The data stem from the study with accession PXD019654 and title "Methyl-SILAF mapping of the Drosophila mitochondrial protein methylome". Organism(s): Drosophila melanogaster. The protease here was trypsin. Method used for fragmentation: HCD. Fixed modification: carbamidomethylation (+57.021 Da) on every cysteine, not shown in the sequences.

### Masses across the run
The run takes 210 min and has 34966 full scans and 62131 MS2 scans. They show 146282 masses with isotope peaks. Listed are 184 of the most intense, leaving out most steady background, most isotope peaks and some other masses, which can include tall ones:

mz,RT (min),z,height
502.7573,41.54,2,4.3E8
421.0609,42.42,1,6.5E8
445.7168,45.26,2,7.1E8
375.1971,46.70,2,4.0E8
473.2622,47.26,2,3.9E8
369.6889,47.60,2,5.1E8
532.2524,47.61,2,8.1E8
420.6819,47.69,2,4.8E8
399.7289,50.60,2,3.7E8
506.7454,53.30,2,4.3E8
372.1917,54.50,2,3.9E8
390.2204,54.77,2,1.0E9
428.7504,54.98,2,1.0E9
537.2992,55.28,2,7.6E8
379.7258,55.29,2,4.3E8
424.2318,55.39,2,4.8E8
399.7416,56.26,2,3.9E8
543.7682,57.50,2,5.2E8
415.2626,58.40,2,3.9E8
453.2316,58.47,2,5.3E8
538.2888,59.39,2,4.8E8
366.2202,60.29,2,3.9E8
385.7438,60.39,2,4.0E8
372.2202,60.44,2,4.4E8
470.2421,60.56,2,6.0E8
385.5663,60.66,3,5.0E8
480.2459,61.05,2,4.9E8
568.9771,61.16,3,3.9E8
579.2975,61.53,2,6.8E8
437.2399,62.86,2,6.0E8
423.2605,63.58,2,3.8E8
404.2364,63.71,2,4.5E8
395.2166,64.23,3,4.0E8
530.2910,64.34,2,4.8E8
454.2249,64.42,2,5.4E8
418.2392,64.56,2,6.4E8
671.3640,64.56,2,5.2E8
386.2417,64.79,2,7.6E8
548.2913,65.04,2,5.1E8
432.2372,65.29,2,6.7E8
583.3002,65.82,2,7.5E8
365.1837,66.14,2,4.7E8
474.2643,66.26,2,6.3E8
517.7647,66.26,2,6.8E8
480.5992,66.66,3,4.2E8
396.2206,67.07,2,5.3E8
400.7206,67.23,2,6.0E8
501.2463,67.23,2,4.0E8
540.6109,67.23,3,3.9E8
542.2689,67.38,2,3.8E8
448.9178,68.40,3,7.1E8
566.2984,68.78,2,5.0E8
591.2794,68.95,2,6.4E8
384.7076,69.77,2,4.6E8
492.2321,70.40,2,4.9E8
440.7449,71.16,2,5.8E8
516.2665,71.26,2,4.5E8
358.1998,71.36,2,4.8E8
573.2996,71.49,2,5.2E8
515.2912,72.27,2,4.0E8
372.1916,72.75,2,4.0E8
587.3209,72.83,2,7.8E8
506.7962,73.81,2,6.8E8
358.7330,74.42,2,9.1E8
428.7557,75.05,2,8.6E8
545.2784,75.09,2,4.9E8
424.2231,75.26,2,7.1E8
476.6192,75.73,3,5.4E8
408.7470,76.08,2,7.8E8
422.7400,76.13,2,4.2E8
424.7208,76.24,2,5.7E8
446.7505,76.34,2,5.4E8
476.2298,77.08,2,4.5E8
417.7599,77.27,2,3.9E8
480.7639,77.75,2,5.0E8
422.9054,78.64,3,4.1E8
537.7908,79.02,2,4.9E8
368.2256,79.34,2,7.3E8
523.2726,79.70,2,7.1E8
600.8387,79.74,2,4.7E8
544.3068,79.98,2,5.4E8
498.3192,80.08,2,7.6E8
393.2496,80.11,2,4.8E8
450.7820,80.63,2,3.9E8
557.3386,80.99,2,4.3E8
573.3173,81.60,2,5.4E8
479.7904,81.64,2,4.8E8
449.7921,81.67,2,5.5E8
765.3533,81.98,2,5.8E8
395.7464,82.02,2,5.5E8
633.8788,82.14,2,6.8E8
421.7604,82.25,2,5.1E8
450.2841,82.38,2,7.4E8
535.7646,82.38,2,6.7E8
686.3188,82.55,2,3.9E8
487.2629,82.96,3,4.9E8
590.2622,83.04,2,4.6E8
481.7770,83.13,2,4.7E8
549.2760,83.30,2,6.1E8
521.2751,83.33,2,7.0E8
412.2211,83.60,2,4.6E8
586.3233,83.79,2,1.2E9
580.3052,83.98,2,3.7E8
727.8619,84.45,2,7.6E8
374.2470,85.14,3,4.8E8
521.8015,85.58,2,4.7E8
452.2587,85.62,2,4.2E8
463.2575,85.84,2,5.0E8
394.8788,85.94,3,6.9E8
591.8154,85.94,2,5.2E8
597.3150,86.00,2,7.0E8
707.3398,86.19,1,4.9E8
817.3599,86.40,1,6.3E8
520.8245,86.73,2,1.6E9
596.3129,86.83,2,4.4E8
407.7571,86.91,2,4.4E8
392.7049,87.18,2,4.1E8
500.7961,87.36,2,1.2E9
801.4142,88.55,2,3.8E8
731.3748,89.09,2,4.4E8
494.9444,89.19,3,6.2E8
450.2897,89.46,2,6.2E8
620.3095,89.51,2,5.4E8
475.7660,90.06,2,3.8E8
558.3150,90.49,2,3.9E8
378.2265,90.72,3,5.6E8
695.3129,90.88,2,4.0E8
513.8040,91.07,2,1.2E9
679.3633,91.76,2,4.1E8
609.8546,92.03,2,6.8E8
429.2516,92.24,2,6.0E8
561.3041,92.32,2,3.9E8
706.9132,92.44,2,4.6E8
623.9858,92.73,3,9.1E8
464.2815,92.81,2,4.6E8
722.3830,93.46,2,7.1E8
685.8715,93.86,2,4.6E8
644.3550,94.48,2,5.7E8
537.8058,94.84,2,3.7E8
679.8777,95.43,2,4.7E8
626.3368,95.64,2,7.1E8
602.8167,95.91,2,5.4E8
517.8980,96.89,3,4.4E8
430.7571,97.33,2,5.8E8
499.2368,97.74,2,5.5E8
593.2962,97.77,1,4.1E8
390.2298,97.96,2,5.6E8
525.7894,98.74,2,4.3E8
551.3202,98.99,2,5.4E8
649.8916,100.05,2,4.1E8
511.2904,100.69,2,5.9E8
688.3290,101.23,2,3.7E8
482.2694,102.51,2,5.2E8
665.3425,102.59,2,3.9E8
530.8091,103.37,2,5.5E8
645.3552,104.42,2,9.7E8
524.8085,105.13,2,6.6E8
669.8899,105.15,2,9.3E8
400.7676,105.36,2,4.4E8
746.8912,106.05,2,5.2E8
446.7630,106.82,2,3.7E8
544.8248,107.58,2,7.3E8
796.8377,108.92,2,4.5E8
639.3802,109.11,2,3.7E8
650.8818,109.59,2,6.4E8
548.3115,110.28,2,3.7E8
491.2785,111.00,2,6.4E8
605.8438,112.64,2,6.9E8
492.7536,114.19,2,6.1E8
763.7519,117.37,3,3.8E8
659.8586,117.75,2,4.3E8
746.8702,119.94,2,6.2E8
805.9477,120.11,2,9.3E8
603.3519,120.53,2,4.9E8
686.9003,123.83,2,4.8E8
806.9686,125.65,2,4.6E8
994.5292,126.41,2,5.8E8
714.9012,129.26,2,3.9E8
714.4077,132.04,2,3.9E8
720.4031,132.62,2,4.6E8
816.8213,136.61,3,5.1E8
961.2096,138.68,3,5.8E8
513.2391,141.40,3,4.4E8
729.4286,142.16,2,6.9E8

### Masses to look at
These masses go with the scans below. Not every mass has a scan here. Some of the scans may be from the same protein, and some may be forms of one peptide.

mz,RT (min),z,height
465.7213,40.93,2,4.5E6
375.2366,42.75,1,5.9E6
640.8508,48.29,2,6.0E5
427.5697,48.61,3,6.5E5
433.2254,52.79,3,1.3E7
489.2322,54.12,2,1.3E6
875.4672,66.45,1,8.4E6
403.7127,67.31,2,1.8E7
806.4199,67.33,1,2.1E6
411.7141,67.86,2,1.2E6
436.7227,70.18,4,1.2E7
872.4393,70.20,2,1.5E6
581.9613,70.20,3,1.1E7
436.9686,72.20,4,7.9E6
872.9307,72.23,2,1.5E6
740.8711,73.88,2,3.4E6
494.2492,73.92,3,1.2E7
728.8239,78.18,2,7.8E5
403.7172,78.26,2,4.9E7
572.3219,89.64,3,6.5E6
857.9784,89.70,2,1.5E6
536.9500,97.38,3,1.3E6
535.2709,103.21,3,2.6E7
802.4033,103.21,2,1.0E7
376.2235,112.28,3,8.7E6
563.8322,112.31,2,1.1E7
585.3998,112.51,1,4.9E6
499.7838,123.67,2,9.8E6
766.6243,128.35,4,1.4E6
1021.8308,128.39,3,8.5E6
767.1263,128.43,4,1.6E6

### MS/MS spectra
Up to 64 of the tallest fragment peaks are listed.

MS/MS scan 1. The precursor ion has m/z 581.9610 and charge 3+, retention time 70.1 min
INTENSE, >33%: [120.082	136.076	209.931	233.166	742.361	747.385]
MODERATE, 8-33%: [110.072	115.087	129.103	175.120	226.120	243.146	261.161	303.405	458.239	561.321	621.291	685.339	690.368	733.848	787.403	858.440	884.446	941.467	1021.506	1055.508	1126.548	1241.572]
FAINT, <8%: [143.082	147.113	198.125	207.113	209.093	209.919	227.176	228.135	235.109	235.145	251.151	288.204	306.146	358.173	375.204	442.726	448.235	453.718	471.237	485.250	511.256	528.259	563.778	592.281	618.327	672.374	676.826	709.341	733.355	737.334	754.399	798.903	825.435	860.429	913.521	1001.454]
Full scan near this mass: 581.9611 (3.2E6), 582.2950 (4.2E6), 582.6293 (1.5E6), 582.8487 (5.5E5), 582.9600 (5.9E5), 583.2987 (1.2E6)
Candidate: FINKDANGHGELCIR (firm)
From: Very long-chain-fatty-acid--CoA ligase bubblegum (bgm, Q9V3S9)
Explained peaks:
175.120 y1
288.204 y2
448.235 y3
561.321 y4
690.368 y5
747.385 y6
884.446 y7
442.726 y7^2
941.467 y8
471.237 y8^2
1055.508 y9
528.259 y9^2
1126.548 y10
563.778 y10^2
1241.572 y11
621.291 y11^2
685.339 y12^2
742.361 y13^2
798.903 y14^2
261.161 b2
375.204 b3
618.327 b5
860.429 b8
592.281 b11^2
676.826 y12-NH3^2
733.355 y13-H2O^2
733.848 y13-NH3^2
233.166 a2
228.135 int. IN
243.146 int. NK
358.173 int. NKD
110.072 immonium H
120.082 immonium F

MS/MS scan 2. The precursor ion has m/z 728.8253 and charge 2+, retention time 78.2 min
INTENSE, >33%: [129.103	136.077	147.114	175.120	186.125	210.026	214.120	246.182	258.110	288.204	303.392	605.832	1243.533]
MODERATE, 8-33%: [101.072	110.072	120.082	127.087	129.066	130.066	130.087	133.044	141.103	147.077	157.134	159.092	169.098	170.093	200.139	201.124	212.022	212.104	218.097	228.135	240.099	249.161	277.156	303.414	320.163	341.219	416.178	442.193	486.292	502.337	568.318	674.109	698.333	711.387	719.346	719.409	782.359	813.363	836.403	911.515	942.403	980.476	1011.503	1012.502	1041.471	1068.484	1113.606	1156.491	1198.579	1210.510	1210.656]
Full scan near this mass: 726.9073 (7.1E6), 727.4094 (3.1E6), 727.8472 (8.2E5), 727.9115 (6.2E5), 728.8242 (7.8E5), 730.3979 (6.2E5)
Candidate: NVSDVEDQYMTR (firm)
From: Very long-chain-fatty-acid--CoA ligase bubblegum (bgm, Q9V3S9)
Explained peaks:
175.120 y1
698.333 y5
813.363 y6
942.403 y7
1041.471 y8
1156.491 y9
1243.533 y10
214.120 b2
416.178 b4
186.125 a2
101.072 immonium Q
136.077 immonium Y

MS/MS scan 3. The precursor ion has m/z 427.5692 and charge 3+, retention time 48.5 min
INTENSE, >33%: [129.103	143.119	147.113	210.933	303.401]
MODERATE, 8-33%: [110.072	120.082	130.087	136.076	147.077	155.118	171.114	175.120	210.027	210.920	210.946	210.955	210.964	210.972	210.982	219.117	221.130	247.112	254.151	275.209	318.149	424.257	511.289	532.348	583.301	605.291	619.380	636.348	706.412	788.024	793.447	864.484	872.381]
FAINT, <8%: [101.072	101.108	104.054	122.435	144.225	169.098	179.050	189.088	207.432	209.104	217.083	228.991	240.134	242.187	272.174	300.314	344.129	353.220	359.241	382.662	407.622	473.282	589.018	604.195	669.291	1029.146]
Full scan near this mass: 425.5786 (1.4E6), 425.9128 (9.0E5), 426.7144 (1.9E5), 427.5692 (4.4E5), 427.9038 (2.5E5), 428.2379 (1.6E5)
Candidate: M[Oxidation]VAVASSSGSLKK (firm)
From: Very long-chain-fatty-acid--CoA ligase bubblegum (bgm, Q9V3S9)
Explained peaks:
147.113 y1
275.209 y2
532.348 y5
619.380 y6
706.412 y7
793.447 y8
864.484 y9
247.112 b2
318.149 b3
129.103 y1-H2O
130.087 y1-NH3
254.151 b3-CH4SO
353.220 b4-CH4SO
424.257 b5-CH4SO
511.289 b6-CH4SO
219.117 a2
101.108 immonium K
104.054 immonium M

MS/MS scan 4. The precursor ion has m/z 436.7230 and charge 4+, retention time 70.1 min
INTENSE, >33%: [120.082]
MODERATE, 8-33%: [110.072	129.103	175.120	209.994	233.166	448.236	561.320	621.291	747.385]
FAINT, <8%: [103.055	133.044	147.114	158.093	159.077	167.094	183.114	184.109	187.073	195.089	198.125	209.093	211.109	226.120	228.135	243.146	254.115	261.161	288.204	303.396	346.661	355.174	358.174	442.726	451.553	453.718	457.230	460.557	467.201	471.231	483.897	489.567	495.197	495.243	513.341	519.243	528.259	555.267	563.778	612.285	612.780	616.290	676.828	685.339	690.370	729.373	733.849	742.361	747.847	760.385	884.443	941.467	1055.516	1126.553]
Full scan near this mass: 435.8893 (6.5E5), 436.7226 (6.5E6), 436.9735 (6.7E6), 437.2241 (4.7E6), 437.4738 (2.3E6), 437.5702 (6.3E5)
The same neutral mass as scan 1, in a different charge state and at about the same time. Recurring here: that scan's y8, y9, y9^2, y10, y10^2, y11^2, y12^2 and y13^2.
Candidate: FINKDANGHGELCIR (firm)
From: Very long-chain-fatty-acid--CoA ligase bubblegum (bgm, Q9V3S9)
Explained peaks:
175.120 y1
288.204 y2
448.236 y3
561.320 y4
690.370 y5
747.385 y6
884.443 y7
442.726 y7^2
941.467 y8
1055.516 y9
528.259 y9^2
1126.553 y10
563.778 y10^2
621.291 y11^2
685.339 y12^2
457.230 y12^3
742.361 y13^2
495.243 y13^3
261.161 b2
158.093 y1-NH3
729.373 y6-H2O
555.267 y10-NH3^2
612.285 y11-H2O^2
612.780 y11-NH3^2
676.828 y12-NH3^2
733.849 y13-NH3^2
358.174 b3-NH3
519.243 b10-NH3^2
233.166 a2
159.077 int. DA-CO
167.094 int. GH-CO
187.073 int. DA
195.089 int. GH
228.135 int. IN
243.146 int. NK
110.072 immonium H
120.082 immonium F
133.044 immonium C(cam)

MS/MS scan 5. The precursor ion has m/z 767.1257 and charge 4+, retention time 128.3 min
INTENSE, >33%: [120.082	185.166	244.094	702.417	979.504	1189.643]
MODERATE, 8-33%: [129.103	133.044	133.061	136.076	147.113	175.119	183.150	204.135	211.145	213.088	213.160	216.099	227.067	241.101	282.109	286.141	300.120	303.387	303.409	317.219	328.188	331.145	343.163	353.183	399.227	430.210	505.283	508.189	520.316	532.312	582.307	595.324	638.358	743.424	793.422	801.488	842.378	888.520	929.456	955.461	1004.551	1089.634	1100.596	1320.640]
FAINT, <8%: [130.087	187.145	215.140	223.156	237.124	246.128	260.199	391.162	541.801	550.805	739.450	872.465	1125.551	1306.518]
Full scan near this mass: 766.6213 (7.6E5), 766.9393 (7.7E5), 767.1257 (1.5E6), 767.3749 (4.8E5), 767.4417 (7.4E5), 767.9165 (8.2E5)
Candidate: IVDAFGMSETAGCHTICLPDSVGLNTIGK at M+2 (good)
From: Very long-chain-fatty-acid--CoA ligase bubblegum (bgm, Q9V3S9)
Explained peaks:
147.113 y1
204.135 y2
317.219 y3
532.312 y5
702.417 y7
801.488 y8
888.520 y9
1100.596 y11
550.805 y11^2
213.160 b2
328.188 b3
399.227 b4
129.103 y1-H2O
130.087 y1-NH3
541.801 y11-H2O^2
185.166 a2
282.109 int. PDS-H2O
286.141 int. VDA
300.120 int. PDS
391.162 int. DAFG
120.082 immonium F
133.044 immonium C(cam)

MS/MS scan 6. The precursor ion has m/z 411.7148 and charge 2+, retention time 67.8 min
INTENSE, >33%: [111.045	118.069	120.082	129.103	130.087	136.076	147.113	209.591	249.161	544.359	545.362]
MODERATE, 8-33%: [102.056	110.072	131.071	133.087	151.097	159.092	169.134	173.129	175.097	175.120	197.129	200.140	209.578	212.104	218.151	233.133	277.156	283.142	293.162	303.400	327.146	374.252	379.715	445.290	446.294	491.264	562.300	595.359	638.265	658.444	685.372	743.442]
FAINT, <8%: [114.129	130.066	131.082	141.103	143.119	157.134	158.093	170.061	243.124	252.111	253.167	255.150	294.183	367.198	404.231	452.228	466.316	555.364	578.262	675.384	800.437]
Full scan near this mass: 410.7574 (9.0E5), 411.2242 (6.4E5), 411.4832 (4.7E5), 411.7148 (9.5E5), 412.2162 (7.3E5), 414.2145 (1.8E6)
Candidate: M[Oxidation]LASWAK (good)
From: Very long-chain-fatty-acid--CoA ligase bubblegum (bgm, Q9V3S9)
Explained peaks:
147.113 y1
218.151 y2
404.231 y3
491.264 y4
562.300 y5
675.384 y6
129.103 y1-H2O
130.087 y1-NH3
200.140 y2-H2O
197.129 b2-CH4SO
233.133 a2
379.715 precursor-CH4SO^2
159.092 immonium W

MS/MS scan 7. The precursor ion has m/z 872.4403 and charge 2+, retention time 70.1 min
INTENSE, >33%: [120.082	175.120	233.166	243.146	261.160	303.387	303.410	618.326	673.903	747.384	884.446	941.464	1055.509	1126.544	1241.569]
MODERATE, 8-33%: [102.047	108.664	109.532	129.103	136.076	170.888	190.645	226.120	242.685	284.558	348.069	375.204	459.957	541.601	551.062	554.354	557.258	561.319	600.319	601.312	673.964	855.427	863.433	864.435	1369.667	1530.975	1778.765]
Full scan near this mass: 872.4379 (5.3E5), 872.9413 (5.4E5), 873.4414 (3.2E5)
The same neutral mass as scan 4, in a different charge state and at about the same time. Shared peaks include that scan's b2, y1, y4, y6, y7, y8, y9 and y10.
Candidate: FINKDANGHGELCIR (firm)
From: Very long-chain-fatty-acid--CoA ligase bubblegum (bgm, Q9V3S9)
Explained peaks:
175.120 y1
561.319 y4
747.384 y6
884.446 y7
941.464 y8
1055.509 y9
1126.544 y10
1241.569 y11
1369.667 y12
261.160 b2
375.204 b3
618.326 b5
600.319 b5-H2O
233.166 a2
863.433 precursor-H2O^2
243.146 int. NK
120.082 immonium F

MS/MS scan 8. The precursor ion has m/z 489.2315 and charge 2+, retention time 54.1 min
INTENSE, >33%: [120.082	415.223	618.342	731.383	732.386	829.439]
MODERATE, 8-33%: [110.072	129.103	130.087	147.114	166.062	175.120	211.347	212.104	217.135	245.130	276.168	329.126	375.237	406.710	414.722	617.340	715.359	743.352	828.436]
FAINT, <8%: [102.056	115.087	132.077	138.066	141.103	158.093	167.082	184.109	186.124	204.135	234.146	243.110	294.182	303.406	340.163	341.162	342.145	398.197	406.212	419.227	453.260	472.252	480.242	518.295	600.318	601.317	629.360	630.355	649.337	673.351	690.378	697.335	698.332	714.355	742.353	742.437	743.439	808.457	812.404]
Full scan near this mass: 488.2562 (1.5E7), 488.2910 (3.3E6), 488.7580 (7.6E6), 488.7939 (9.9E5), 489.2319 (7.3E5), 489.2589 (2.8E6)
Candidate: [Formyl]-HYMVSQGK (tentative)
From: Very long-chain-fatty-acid--CoA ligase bubblegum (bgm, Q9V3S9), if the peptide is right
Explained peaks:
147.114 y1
204.135 y2
419.227 y4
518.295 y5
649.337 y6
812.404 y7
166.062 b1
329.126 b2
129.103 y1-H2O
130.087 y1-NH3
186.124 y2-H2O
138.066 a1
110.072 immonium H

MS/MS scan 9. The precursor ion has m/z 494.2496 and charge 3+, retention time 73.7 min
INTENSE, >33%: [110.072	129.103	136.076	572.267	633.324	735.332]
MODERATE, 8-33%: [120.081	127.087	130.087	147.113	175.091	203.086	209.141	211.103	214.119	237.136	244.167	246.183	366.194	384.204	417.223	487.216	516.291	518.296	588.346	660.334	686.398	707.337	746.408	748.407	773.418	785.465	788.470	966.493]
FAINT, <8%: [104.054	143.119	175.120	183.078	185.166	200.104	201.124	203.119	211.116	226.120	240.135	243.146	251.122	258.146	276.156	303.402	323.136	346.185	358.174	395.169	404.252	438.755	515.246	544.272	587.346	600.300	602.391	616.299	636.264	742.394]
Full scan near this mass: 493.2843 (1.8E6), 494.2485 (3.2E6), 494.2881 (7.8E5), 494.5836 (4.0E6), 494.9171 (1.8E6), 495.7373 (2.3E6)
Candidate: HVFMGYIDNKEK (firm)
From: Very long-chain-fatty-acid--CoA ligase bubblegum (bgm, Q9V3S9)
Explained peaks:
147.113 y1
276.156 y2
404.252 y3
518.296 y4
633.324 y5
746.408 y6
966.493 y8
237.136 b2
384.204 b3
515.246 b4
572.267 b5
735.332 b6
129.103 y1-H2O
130.087 y1-NH3
258.146 y2-H2O
616.299 y5-NH3
366.194 b3-H2O
209.141 a2
544.272 a5
707.337 a6
243.146 int. NK
358.174 int. DNK
487.216 int. DNKE
104.054 immonium M
110.072 immonium H
120.081 immonium F
136.076 immonium Y

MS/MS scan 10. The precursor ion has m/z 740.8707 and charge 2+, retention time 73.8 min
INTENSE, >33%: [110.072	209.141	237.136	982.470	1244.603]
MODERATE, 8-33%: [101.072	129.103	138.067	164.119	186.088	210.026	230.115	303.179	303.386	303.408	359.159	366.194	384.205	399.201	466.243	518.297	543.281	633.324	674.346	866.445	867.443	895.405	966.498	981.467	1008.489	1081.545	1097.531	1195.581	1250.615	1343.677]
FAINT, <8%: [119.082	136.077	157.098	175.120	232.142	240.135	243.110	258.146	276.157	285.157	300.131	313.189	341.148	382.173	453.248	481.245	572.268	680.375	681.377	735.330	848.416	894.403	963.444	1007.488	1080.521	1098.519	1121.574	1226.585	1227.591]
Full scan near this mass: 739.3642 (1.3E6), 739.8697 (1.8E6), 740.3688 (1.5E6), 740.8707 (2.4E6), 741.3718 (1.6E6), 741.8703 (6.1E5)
The same neutral mass as scan 9, at another charge and at about the same time. The peaks in common include scan 9's b2, b3, b5, b6, y2, y4, y5 and y8.
Candidate: HVFMGYIDNKEK (firm)
From: Very long-chain-fatty-acid--CoA ligase bubblegum (bgm, Q9V3S9)
Explained peaks:
276.157 y2
518.297 y4
633.324 y5
966.498 y8
1097.531 y9
1244.603 y10
1343.677 y11
237.136 b2
384.205 b3
572.268 b5
735.330 b6
848.416 b7
963.444 b8
129.103 y1-H2O
258.146 y2-H2O
1226.585 y10-H2O
366.194 b3-H2O
209.141 a2
110.072 immonium H
136.077 immonium Y
1227.591 y10-H2O 13C

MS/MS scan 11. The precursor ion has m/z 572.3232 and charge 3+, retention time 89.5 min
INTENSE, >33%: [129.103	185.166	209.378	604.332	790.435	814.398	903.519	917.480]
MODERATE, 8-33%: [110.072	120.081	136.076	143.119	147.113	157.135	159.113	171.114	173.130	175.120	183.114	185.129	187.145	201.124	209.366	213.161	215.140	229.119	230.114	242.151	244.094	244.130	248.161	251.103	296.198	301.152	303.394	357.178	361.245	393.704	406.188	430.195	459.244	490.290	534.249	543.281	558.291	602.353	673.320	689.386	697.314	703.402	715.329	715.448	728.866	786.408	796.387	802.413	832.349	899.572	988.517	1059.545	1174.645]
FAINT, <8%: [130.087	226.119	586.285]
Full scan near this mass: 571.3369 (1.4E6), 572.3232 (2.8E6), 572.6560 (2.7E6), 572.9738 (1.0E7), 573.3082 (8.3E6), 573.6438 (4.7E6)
Candidate: VLTLASAAAPMSPETKK (good)
From: Very long-chain-fatty-acid--CoA ligase bubblegum (bgm, Q9V3S9)
Explained peaks:
147.113 y1
602.353 y5
689.386 y6
917.480 y8
459.244 y8^2
988.517 y9
213.161 b2
129.103 y1-H2O
130.087 y1-NH3
802.413 y7-H2O
296.198 b3-H2O
185.166 a2
230.114 int. ASA
301.152 int. ASAA
Further peaks fit a co-eluting peptide: LDADKDGVISVNEITK, charge 3, m/z 572.97; its peaks: b2 229.119, y2 248.161, y3 361.245, y4 490.290, b5 543.281, y5 604.332, y6 703.402, b7 715.329, y7 790.435, b8 814.398, y8 903.519

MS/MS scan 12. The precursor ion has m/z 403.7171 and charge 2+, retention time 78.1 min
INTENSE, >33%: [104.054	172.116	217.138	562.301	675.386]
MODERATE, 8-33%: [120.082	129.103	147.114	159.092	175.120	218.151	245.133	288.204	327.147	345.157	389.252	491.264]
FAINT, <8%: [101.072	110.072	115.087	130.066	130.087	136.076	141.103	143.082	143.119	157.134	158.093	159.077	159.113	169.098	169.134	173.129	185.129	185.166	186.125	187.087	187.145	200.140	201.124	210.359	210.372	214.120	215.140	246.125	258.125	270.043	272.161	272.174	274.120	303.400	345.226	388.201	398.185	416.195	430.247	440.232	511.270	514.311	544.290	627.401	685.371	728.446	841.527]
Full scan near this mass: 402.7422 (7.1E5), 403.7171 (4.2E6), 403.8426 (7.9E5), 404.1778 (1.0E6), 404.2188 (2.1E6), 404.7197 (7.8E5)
Against scan 6, this peptide measures about 16.00 Da lighter. Shared peaks include scan 6's y1, y2, y4, y5 and y6.
Candidate: MLASWAK (firm)
From: Very long-chain-fatty-acid--CoA ligase bubblegum (bgm, Q9V3S9)
Explained peaks:
147.114 y1
218.151 y2
491.264 y4
562.301 y5
675.386 y6
245.133 b2
129.103 y1-H2O
130.087 y1-NH3
200.140 y2-H2O
201.124 y2-NH3
544.290 y5-H2O
217.138 a2
157.134 int. LA-CO
159.077 int. AS
185.129 int. LA
246.125 int. SW-CO
258.125 int. WA
272.161 int. LAS
274.120 int. SW
327.147 int. ASW-H2O
345.157 int. ASW
416.195 int. ASWA
104.054 immonium M
159.092 immonium W
Further peaks fit a co-eluting peptide: NVGVITLNRPK, charge 3, m/z 404.25; its peaks: b2 214.120, y4 514.311, y5 627.401, y6 728.446, y7 841.527

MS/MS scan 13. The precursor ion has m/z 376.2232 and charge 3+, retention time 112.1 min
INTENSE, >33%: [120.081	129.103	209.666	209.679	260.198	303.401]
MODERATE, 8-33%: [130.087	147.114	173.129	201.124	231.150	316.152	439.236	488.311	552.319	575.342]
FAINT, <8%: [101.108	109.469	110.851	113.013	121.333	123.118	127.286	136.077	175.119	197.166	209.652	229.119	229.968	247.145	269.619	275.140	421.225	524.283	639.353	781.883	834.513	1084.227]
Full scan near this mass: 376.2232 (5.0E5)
Candidate: KYFLSLDLK (firm)
From: Very long-chain-fatty-acid--CoA ligase bubblegum (bgm, Q9V3S9)
Explained peaks:
147.114 y1
260.198 y2
488.311 y4
575.342 y5
439.236 b3
552.319 b4
639.353 b5
129.103 y1-H2O
130.087 y1-NH3
275.140 b2-NH3
421.225 b3-H2O
101.108 a1
316.152 int. SLD
120.081 immonium F
136.077 immonium Y

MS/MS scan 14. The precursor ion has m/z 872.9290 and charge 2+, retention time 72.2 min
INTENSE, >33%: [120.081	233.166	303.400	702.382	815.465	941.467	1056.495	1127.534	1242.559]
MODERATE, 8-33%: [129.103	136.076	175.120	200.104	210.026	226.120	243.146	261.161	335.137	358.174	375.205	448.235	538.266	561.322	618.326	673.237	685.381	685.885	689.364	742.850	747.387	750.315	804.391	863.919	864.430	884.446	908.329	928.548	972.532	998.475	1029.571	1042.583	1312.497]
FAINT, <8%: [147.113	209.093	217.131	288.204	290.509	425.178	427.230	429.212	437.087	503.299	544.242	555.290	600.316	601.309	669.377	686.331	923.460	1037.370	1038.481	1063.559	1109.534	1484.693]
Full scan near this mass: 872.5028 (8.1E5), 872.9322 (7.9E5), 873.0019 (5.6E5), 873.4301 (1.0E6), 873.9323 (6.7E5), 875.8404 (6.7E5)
Against scan 7, the neutral mass is about 0.98 Da heavier. The peaks in common include scan 7's b2, b3, b5, y1, y4, y6, y7 and y8. Shifted by that mass: scan 7's y9 to 1056.495, y10 to 1127.534, y11 to 1242.559.
Candidate: FINKDAN[Deamidated]GHGELCIR (firm)
From: Very long-chain-fatty-acid--CoA ligase bubblegum (bgm, Q9V3S9)
Explained peaks:
175.120 y1
288.204 y2
448.235 y3
561.322 y4
747.387 y6
884.446 y7
941.467 y8
1056.495 y9
1127.534 y10
1242.559 y11
1484.693 y13
742.850 y13^2
261.161 b2
375.205 b3
503.299 b4
618.326 b5
689.364 b6
804.391 b7
998.475 b9
923.460 y8-H2O
358.174 b3-NH3
600.316 b5-H2O
233.166 a2
863.919 precursor-H2O^2
243.146 int. NK
429.212 int. NKDA
120.081 immonium F

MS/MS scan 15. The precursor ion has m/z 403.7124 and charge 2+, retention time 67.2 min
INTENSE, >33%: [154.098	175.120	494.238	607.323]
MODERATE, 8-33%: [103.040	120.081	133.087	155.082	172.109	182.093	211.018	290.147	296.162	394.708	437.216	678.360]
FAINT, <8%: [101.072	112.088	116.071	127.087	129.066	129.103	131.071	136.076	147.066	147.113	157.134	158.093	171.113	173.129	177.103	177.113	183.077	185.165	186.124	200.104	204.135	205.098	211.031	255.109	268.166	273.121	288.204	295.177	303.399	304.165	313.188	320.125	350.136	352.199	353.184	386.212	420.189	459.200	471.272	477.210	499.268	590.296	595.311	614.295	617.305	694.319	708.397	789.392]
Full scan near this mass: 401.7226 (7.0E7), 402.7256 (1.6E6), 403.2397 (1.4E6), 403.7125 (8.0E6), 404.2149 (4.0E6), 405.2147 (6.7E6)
Candidate: QALGFDR (firm)
From: Very long-chain-fatty-acid--CoA ligase bubblegum (bgm, Q9V3S9)
Explained peaks:
175.120 y1
290.147 y2
437.216 y3
494.238 y4
607.323 y5
304.165 y5^2
678.360 y6
200.104 b2
313.188 b3
158.093 y1-NH3
273.121 y2-NH3
420.189 y3-NH3
477.210 y4-NH3
590.296 y5-NH3
182.093 b2-H2O
183.077 b2-NH3
295.177 b3-H2O
296.162 b3-NH3
352.199 b4-H2O
353.184 b4-NH3
499.268 b5-H2O
614.295 b6-H2O
101.072 a1
172.109 a2
394.708 precursor-H2O^2
171.113 int. LG
177.103 int. GF-CO
205.098 int. GF
320.125 int. GFD
112.088 immonium R-NH3
120.081 immonium F

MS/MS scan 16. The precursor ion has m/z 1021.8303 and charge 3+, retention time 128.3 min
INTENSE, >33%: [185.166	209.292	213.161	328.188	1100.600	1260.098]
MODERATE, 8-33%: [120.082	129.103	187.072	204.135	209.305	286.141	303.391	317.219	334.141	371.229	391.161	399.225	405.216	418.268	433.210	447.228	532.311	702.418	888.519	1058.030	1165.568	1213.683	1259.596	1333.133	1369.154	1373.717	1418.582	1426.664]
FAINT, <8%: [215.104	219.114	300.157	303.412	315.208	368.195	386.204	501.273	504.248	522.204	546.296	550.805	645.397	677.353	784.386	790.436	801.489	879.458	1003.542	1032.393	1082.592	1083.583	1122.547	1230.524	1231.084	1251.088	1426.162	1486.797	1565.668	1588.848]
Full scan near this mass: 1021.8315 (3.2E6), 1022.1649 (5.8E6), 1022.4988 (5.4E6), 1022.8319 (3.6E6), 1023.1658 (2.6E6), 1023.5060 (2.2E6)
Candidate: IVDAFGMSETAGCHTICLPDSVGLNTIGK (firm)
From: Very long-chain-fatty-acid--CoA ligase bubblegum (bgm, Q9V3S9)
Explained peaks:
204.135 y2
317.219 y3
418.268 y4
532.311 y5
645.397 y6
702.418 y7
801.489 y8
888.519 y9
1003.542 y10
1100.600 y11
550.805 y11^2
1213.683 y12
1373.717 y13
1486.797 y14
1165.568 y22^2
1231.084 y23^2
1259.596 y24^2
1333.133 y25^2
1426.162 y27^2
213.161 b2
328.188 b3
399.225 b4
546.296 b5
129.103 y1-H2O
1082.592 y11-H2O
1083.583 y11-NH3
1251.088 y24-NH3^2
185.166 a2
371.229 a4
187.072 int. DA
215.104 int. VD
219.114 int. AF
286.141 int. VDA
334.141 int. DAF
386.204 int. GLNT
391.161 int. DAFG
433.210 int. VDAF
120.082 immonium F
1260.098 y24^2 13C
1426.664 y27^2 13C

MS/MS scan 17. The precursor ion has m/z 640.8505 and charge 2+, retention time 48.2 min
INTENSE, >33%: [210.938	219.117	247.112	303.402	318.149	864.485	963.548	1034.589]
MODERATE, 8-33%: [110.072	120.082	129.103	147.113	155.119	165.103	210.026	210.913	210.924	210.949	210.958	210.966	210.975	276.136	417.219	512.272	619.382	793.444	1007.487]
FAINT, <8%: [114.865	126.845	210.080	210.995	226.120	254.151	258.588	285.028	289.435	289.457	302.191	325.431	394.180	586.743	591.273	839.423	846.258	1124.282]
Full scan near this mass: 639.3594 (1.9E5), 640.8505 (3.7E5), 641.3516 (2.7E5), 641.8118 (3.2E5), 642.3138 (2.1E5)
Same neutral mass as scan 3, at another charge and at about the same time. Recurring here: scan 3's b2, b3, y1, y6, y8 and y9.
Candidate: M[Oxidation]VAVASSSGSLKK (firm)
From: Very long-chain-fatty-acid--CoA ligase bubblegum (bgm, Q9V3S9)
Explained peaks:
147.113 y1
619.382 y6
793.444 y8
864.485 y9
963.548 y10
1034.589 y11
247.112 b2
318.149 b3
417.219 b4
129.103 y1-H2O
254.151 b3-CH4SO
219.117 a2

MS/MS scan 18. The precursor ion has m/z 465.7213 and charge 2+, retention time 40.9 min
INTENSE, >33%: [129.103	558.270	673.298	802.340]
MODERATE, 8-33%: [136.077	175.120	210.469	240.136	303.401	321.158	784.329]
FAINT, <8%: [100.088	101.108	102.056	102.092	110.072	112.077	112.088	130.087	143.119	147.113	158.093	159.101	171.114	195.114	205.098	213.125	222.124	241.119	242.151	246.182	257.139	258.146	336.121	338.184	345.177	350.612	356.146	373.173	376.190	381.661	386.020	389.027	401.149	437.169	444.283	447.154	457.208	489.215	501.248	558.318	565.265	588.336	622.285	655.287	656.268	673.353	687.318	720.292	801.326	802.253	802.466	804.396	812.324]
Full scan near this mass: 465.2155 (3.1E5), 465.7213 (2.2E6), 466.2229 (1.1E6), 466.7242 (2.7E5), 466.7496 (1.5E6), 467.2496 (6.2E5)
Candidate: KEDGYYR (firm)
From: Very long-chain-fatty-acid--CoA ligase bubblegum (bgm, Q9V3S9)
Explained peaks:
175.120 y1
338.184 y2
501.248 y3
558.270 y4
673.298 y5
802.340 y6
258.146 b2
373.173 b3
158.093 y1-NH3
321.158 y2-NH3
655.287 y5-H2O
656.268 y5-NH3
784.329 y6-H2O
240.136 b2-H2O
241.119 b2-NH3
356.146 b3-NH3
101.108 a1
345.177 a3
457.208 precursor-NH3^2
336.121 int. DGY
102.056 immonium E
112.088 immonium R-NH3
136.077 immonium Y

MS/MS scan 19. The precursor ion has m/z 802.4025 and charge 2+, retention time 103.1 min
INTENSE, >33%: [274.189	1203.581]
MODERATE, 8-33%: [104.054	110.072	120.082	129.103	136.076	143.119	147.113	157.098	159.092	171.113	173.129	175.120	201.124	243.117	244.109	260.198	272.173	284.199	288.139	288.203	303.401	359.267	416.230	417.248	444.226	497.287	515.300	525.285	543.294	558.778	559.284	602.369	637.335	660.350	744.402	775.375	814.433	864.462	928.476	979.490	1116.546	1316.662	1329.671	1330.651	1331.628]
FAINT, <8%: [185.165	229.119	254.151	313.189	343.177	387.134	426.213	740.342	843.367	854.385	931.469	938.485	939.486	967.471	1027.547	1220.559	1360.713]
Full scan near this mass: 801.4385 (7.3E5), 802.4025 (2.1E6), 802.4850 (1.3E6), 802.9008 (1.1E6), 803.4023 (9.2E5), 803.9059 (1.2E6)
Candidate: GVMLSHDNITFDVR (firm)
From: Very long-chain-fatty-acid--CoA ligase bubblegum (bgm, Q9V3S9)
Explained peaks:
175.120 y1
274.189 y2
637.335 y5
864.462 y7
979.490 y8
1116.546 y9
558.778 y9^2
1203.581 y10
1316.662 y11
157.098 b2
288.139 b3
740.342 b7
854.385 b8
967.471 b9
129.103 a2
173.129 int. LS-CO
201.124 int. LS
104.054 immonium M
110.072 immonium H
120.082 immonium F
559.284 y9^2 13C

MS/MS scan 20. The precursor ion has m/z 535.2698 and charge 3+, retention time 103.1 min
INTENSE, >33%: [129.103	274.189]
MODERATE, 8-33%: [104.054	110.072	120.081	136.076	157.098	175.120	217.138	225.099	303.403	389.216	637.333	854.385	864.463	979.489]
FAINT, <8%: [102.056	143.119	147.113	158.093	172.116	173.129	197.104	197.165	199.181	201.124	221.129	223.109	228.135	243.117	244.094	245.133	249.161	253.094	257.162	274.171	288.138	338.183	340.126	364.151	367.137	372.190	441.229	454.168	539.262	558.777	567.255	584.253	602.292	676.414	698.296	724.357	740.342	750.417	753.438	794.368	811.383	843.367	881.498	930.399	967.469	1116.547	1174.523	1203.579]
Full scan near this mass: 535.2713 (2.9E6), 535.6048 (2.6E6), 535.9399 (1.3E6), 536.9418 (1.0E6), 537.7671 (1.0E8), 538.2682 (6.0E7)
The same neutral mass as scan 19, in a different charge state and at about the same time. The peaks in common include scan 19's y1, y2, y5, y7, y8, y9, y9^2 and y10.
Candidate: GVMLSHDNITFDVR (firm)
From: Very long-chain-fatty-acid--CoA ligase bubblegum (bgm, Q9V3S9)
Explained peaks:
175.120 y1
274.189 y2
389.216 y3
637.333 y5
750.417 y6
864.463 y7
979.489 y8
1116.547 y9
558.777 y9^2
1203.579 y10
602.292 y10^2
724.357 y12^2
157.098 b2
288.138 b3
740.342 b7
854.385 b8
967.469 b9
158.093 y1-NH3
257.162 y2-NH3
372.190 y3-NH3
129.103 a2
173.129 int. LS-CO
197.104 int. SH-CO
201.124 int. LS
217.138 int. ML-CO
225.099 int. SH
228.135 int. NI
245.133 int. ML
253.094 int. HD
338.183 int. LSH
340.126 int. SHD
364.151 int. TFD
367.137 int. HDN
454.168 int. SHDN
104.054 immonium M
110.072 immonium H
120.081 immonium F

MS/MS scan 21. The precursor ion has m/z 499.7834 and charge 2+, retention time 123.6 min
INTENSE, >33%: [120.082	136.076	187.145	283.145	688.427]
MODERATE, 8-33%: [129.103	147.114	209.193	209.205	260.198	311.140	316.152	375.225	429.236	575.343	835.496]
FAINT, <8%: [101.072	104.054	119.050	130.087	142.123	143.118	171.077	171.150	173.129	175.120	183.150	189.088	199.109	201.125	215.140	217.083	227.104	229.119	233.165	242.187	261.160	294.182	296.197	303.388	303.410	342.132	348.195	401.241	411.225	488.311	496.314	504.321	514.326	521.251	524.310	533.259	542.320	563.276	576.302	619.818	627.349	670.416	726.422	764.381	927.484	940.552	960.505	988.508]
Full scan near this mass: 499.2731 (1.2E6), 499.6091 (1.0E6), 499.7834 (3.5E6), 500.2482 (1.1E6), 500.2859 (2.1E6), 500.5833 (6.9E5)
Against scan 13, this peptide measures about 128.10 Da lighter. Recurring here: scan 13's y1, y2, y4 and y5. Shifted by that mass: scan 13's b3 to 311.140 (b2 here).
Candidate: YFLSLDLK (firm)
From: Very long-chain-fatty-acid--CoA ligase bubblegum (bgm, Q9V3S9)
Explained peaks:
147.114 y1
260.198 y2
375.225 y3
488.311 y4
575.343 y5
688.427 y6
835.496 y7
311.140 b2
129.103 y1-H2O
130.087 y1-NH3
242.187 y2-H2O
670.416 y6-H2O
283.145 a2
173.129 int. LS-CO
201.125 int. LS
229.119 int. LD
233.165 int. FL-CO
261.160 int. FL
316.152 int. SLD
348.195 int. FLS
429.236 int. LSLD
120.082 immonium F
136.076 immonium Y

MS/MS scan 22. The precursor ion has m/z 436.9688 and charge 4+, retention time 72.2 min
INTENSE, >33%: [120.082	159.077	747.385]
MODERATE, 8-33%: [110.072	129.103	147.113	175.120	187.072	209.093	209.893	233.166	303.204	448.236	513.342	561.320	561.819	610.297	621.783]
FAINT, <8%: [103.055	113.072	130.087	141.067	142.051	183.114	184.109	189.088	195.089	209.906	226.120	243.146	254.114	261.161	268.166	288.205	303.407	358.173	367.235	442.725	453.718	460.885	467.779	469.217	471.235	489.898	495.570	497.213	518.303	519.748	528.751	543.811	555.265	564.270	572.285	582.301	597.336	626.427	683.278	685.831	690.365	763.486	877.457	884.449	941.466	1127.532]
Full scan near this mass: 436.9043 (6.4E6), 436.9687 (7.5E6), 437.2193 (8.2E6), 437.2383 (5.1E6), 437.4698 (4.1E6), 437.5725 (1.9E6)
Same neutral mass as scan 14, at another charge and at about the same time. The peaks in common include scan 14's y1, y2, y3, y4, y6, y7, y8 and y10.
Candidate: FINKDAN[Deamidated]GHGELCIR (firm)
From: Very long-chain-fatty-acid--CoA ligase bubblegum (bgm, Q9V3S9)
Explained peaks:
175.120 y1
288.205 y2
448.236 y3
561.320 y4
690.365 y5
747.385 y6
884.449 y7
442.725 y7^2
941.466 y8
471.235 y8^2
528.751 y9^2
1127.532 y10
564.270 y10^2
621.783 y11^2
685.831 y12^2
495.570 y13^3
261.161 b2
519.748 y9-H2O^2
555.265 y10-H2O^2
233.166 a2
159.077 int. DA-CO
187.072 int. DA
195.089 int. GH
243.146 int. NK
358.173 int. NKD
110.072 immonium H
120.082 immonium F

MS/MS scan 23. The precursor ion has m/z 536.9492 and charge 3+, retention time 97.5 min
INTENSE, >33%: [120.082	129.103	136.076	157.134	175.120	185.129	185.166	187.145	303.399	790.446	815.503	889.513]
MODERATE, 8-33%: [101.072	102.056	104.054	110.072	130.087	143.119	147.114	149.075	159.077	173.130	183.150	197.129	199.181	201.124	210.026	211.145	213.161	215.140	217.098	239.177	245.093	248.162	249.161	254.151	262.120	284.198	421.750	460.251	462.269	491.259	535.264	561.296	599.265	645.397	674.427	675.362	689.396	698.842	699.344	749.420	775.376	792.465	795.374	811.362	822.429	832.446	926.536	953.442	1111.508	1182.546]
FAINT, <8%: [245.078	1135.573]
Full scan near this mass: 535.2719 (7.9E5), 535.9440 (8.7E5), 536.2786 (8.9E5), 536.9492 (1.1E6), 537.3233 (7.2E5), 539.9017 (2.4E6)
Candidate: unknown

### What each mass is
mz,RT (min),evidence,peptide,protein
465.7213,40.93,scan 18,KEDGYYR,bgm
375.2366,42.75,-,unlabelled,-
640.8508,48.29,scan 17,M[Oxidation]VAVASSSGSLKK,bgm
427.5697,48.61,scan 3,M[Oxidation]VAVASSSGSLKK,bgm
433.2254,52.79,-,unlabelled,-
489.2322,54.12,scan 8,[Formyl]-HYMVSQGK (only a guess),"bgm, if the peptide is right"
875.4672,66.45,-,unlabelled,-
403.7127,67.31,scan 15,QALGFDR,bgm
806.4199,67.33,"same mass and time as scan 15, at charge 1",QALGFDR,bgm
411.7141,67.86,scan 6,M[Oxidation]LASWAK,bgm
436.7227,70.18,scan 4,FINKDANGHGELCIR,bgm
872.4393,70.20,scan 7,FINKDANGHGELCIR,bgm
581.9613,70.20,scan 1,FINKDANGHGELCIR,bgm
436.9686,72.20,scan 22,FINKDAN[Deamidated]GHGELCIR,bgm
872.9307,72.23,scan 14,FINKDAN[Deamidated]GHGELCIR,bgm
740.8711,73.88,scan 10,HVFMGYIDNKEK,bgm
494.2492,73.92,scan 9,HVFMGYIDNKEK,bgm
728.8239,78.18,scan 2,NVSDVEDQYMTR,bgm
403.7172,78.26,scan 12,MLASWAK,bgm
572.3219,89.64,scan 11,VLTLASAAAPMSPETKK,bgm
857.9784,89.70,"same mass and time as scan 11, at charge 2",VLTLASAAAPMSPETKK,bgm
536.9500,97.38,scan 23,unlabelled,-
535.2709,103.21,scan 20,GVMLSHDNITFDVR,bgm
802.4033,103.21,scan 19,GVMLSHDNITFDVR,bgm
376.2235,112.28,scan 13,KYFLSLDLK,bgm
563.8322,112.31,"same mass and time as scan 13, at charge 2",KYFLSLDLK,bgm
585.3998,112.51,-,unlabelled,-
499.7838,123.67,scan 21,YFLSLDLK,bgm
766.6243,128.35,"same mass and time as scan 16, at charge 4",IVDAFGMSETAGCHTICLPDSVGLNTIGK,bgm
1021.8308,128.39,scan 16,IVDAFGMSETAGCHTICLPDSVGLNTIGK,bgm
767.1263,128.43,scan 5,IVDAFGMSETAGCHTICLPDSVGLNTIGK at M+2,bgm

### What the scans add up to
- Scans 1, 2, 3, 4, 5, 6, 7, 9, 10, 11, 12, 13, 14, 15, 16, 17, 18, 19, 20, 21 and 22: 12 peptides of Very long-chain-fatty-acid--CoA ligase bubblegum (bgm, Q9V3S9). These scans cover residues 189-195, 203-214, 238-251, 331-350, 383-443, 452-466 and 469-480 of its 666 residues. Scan 8 may belong here too.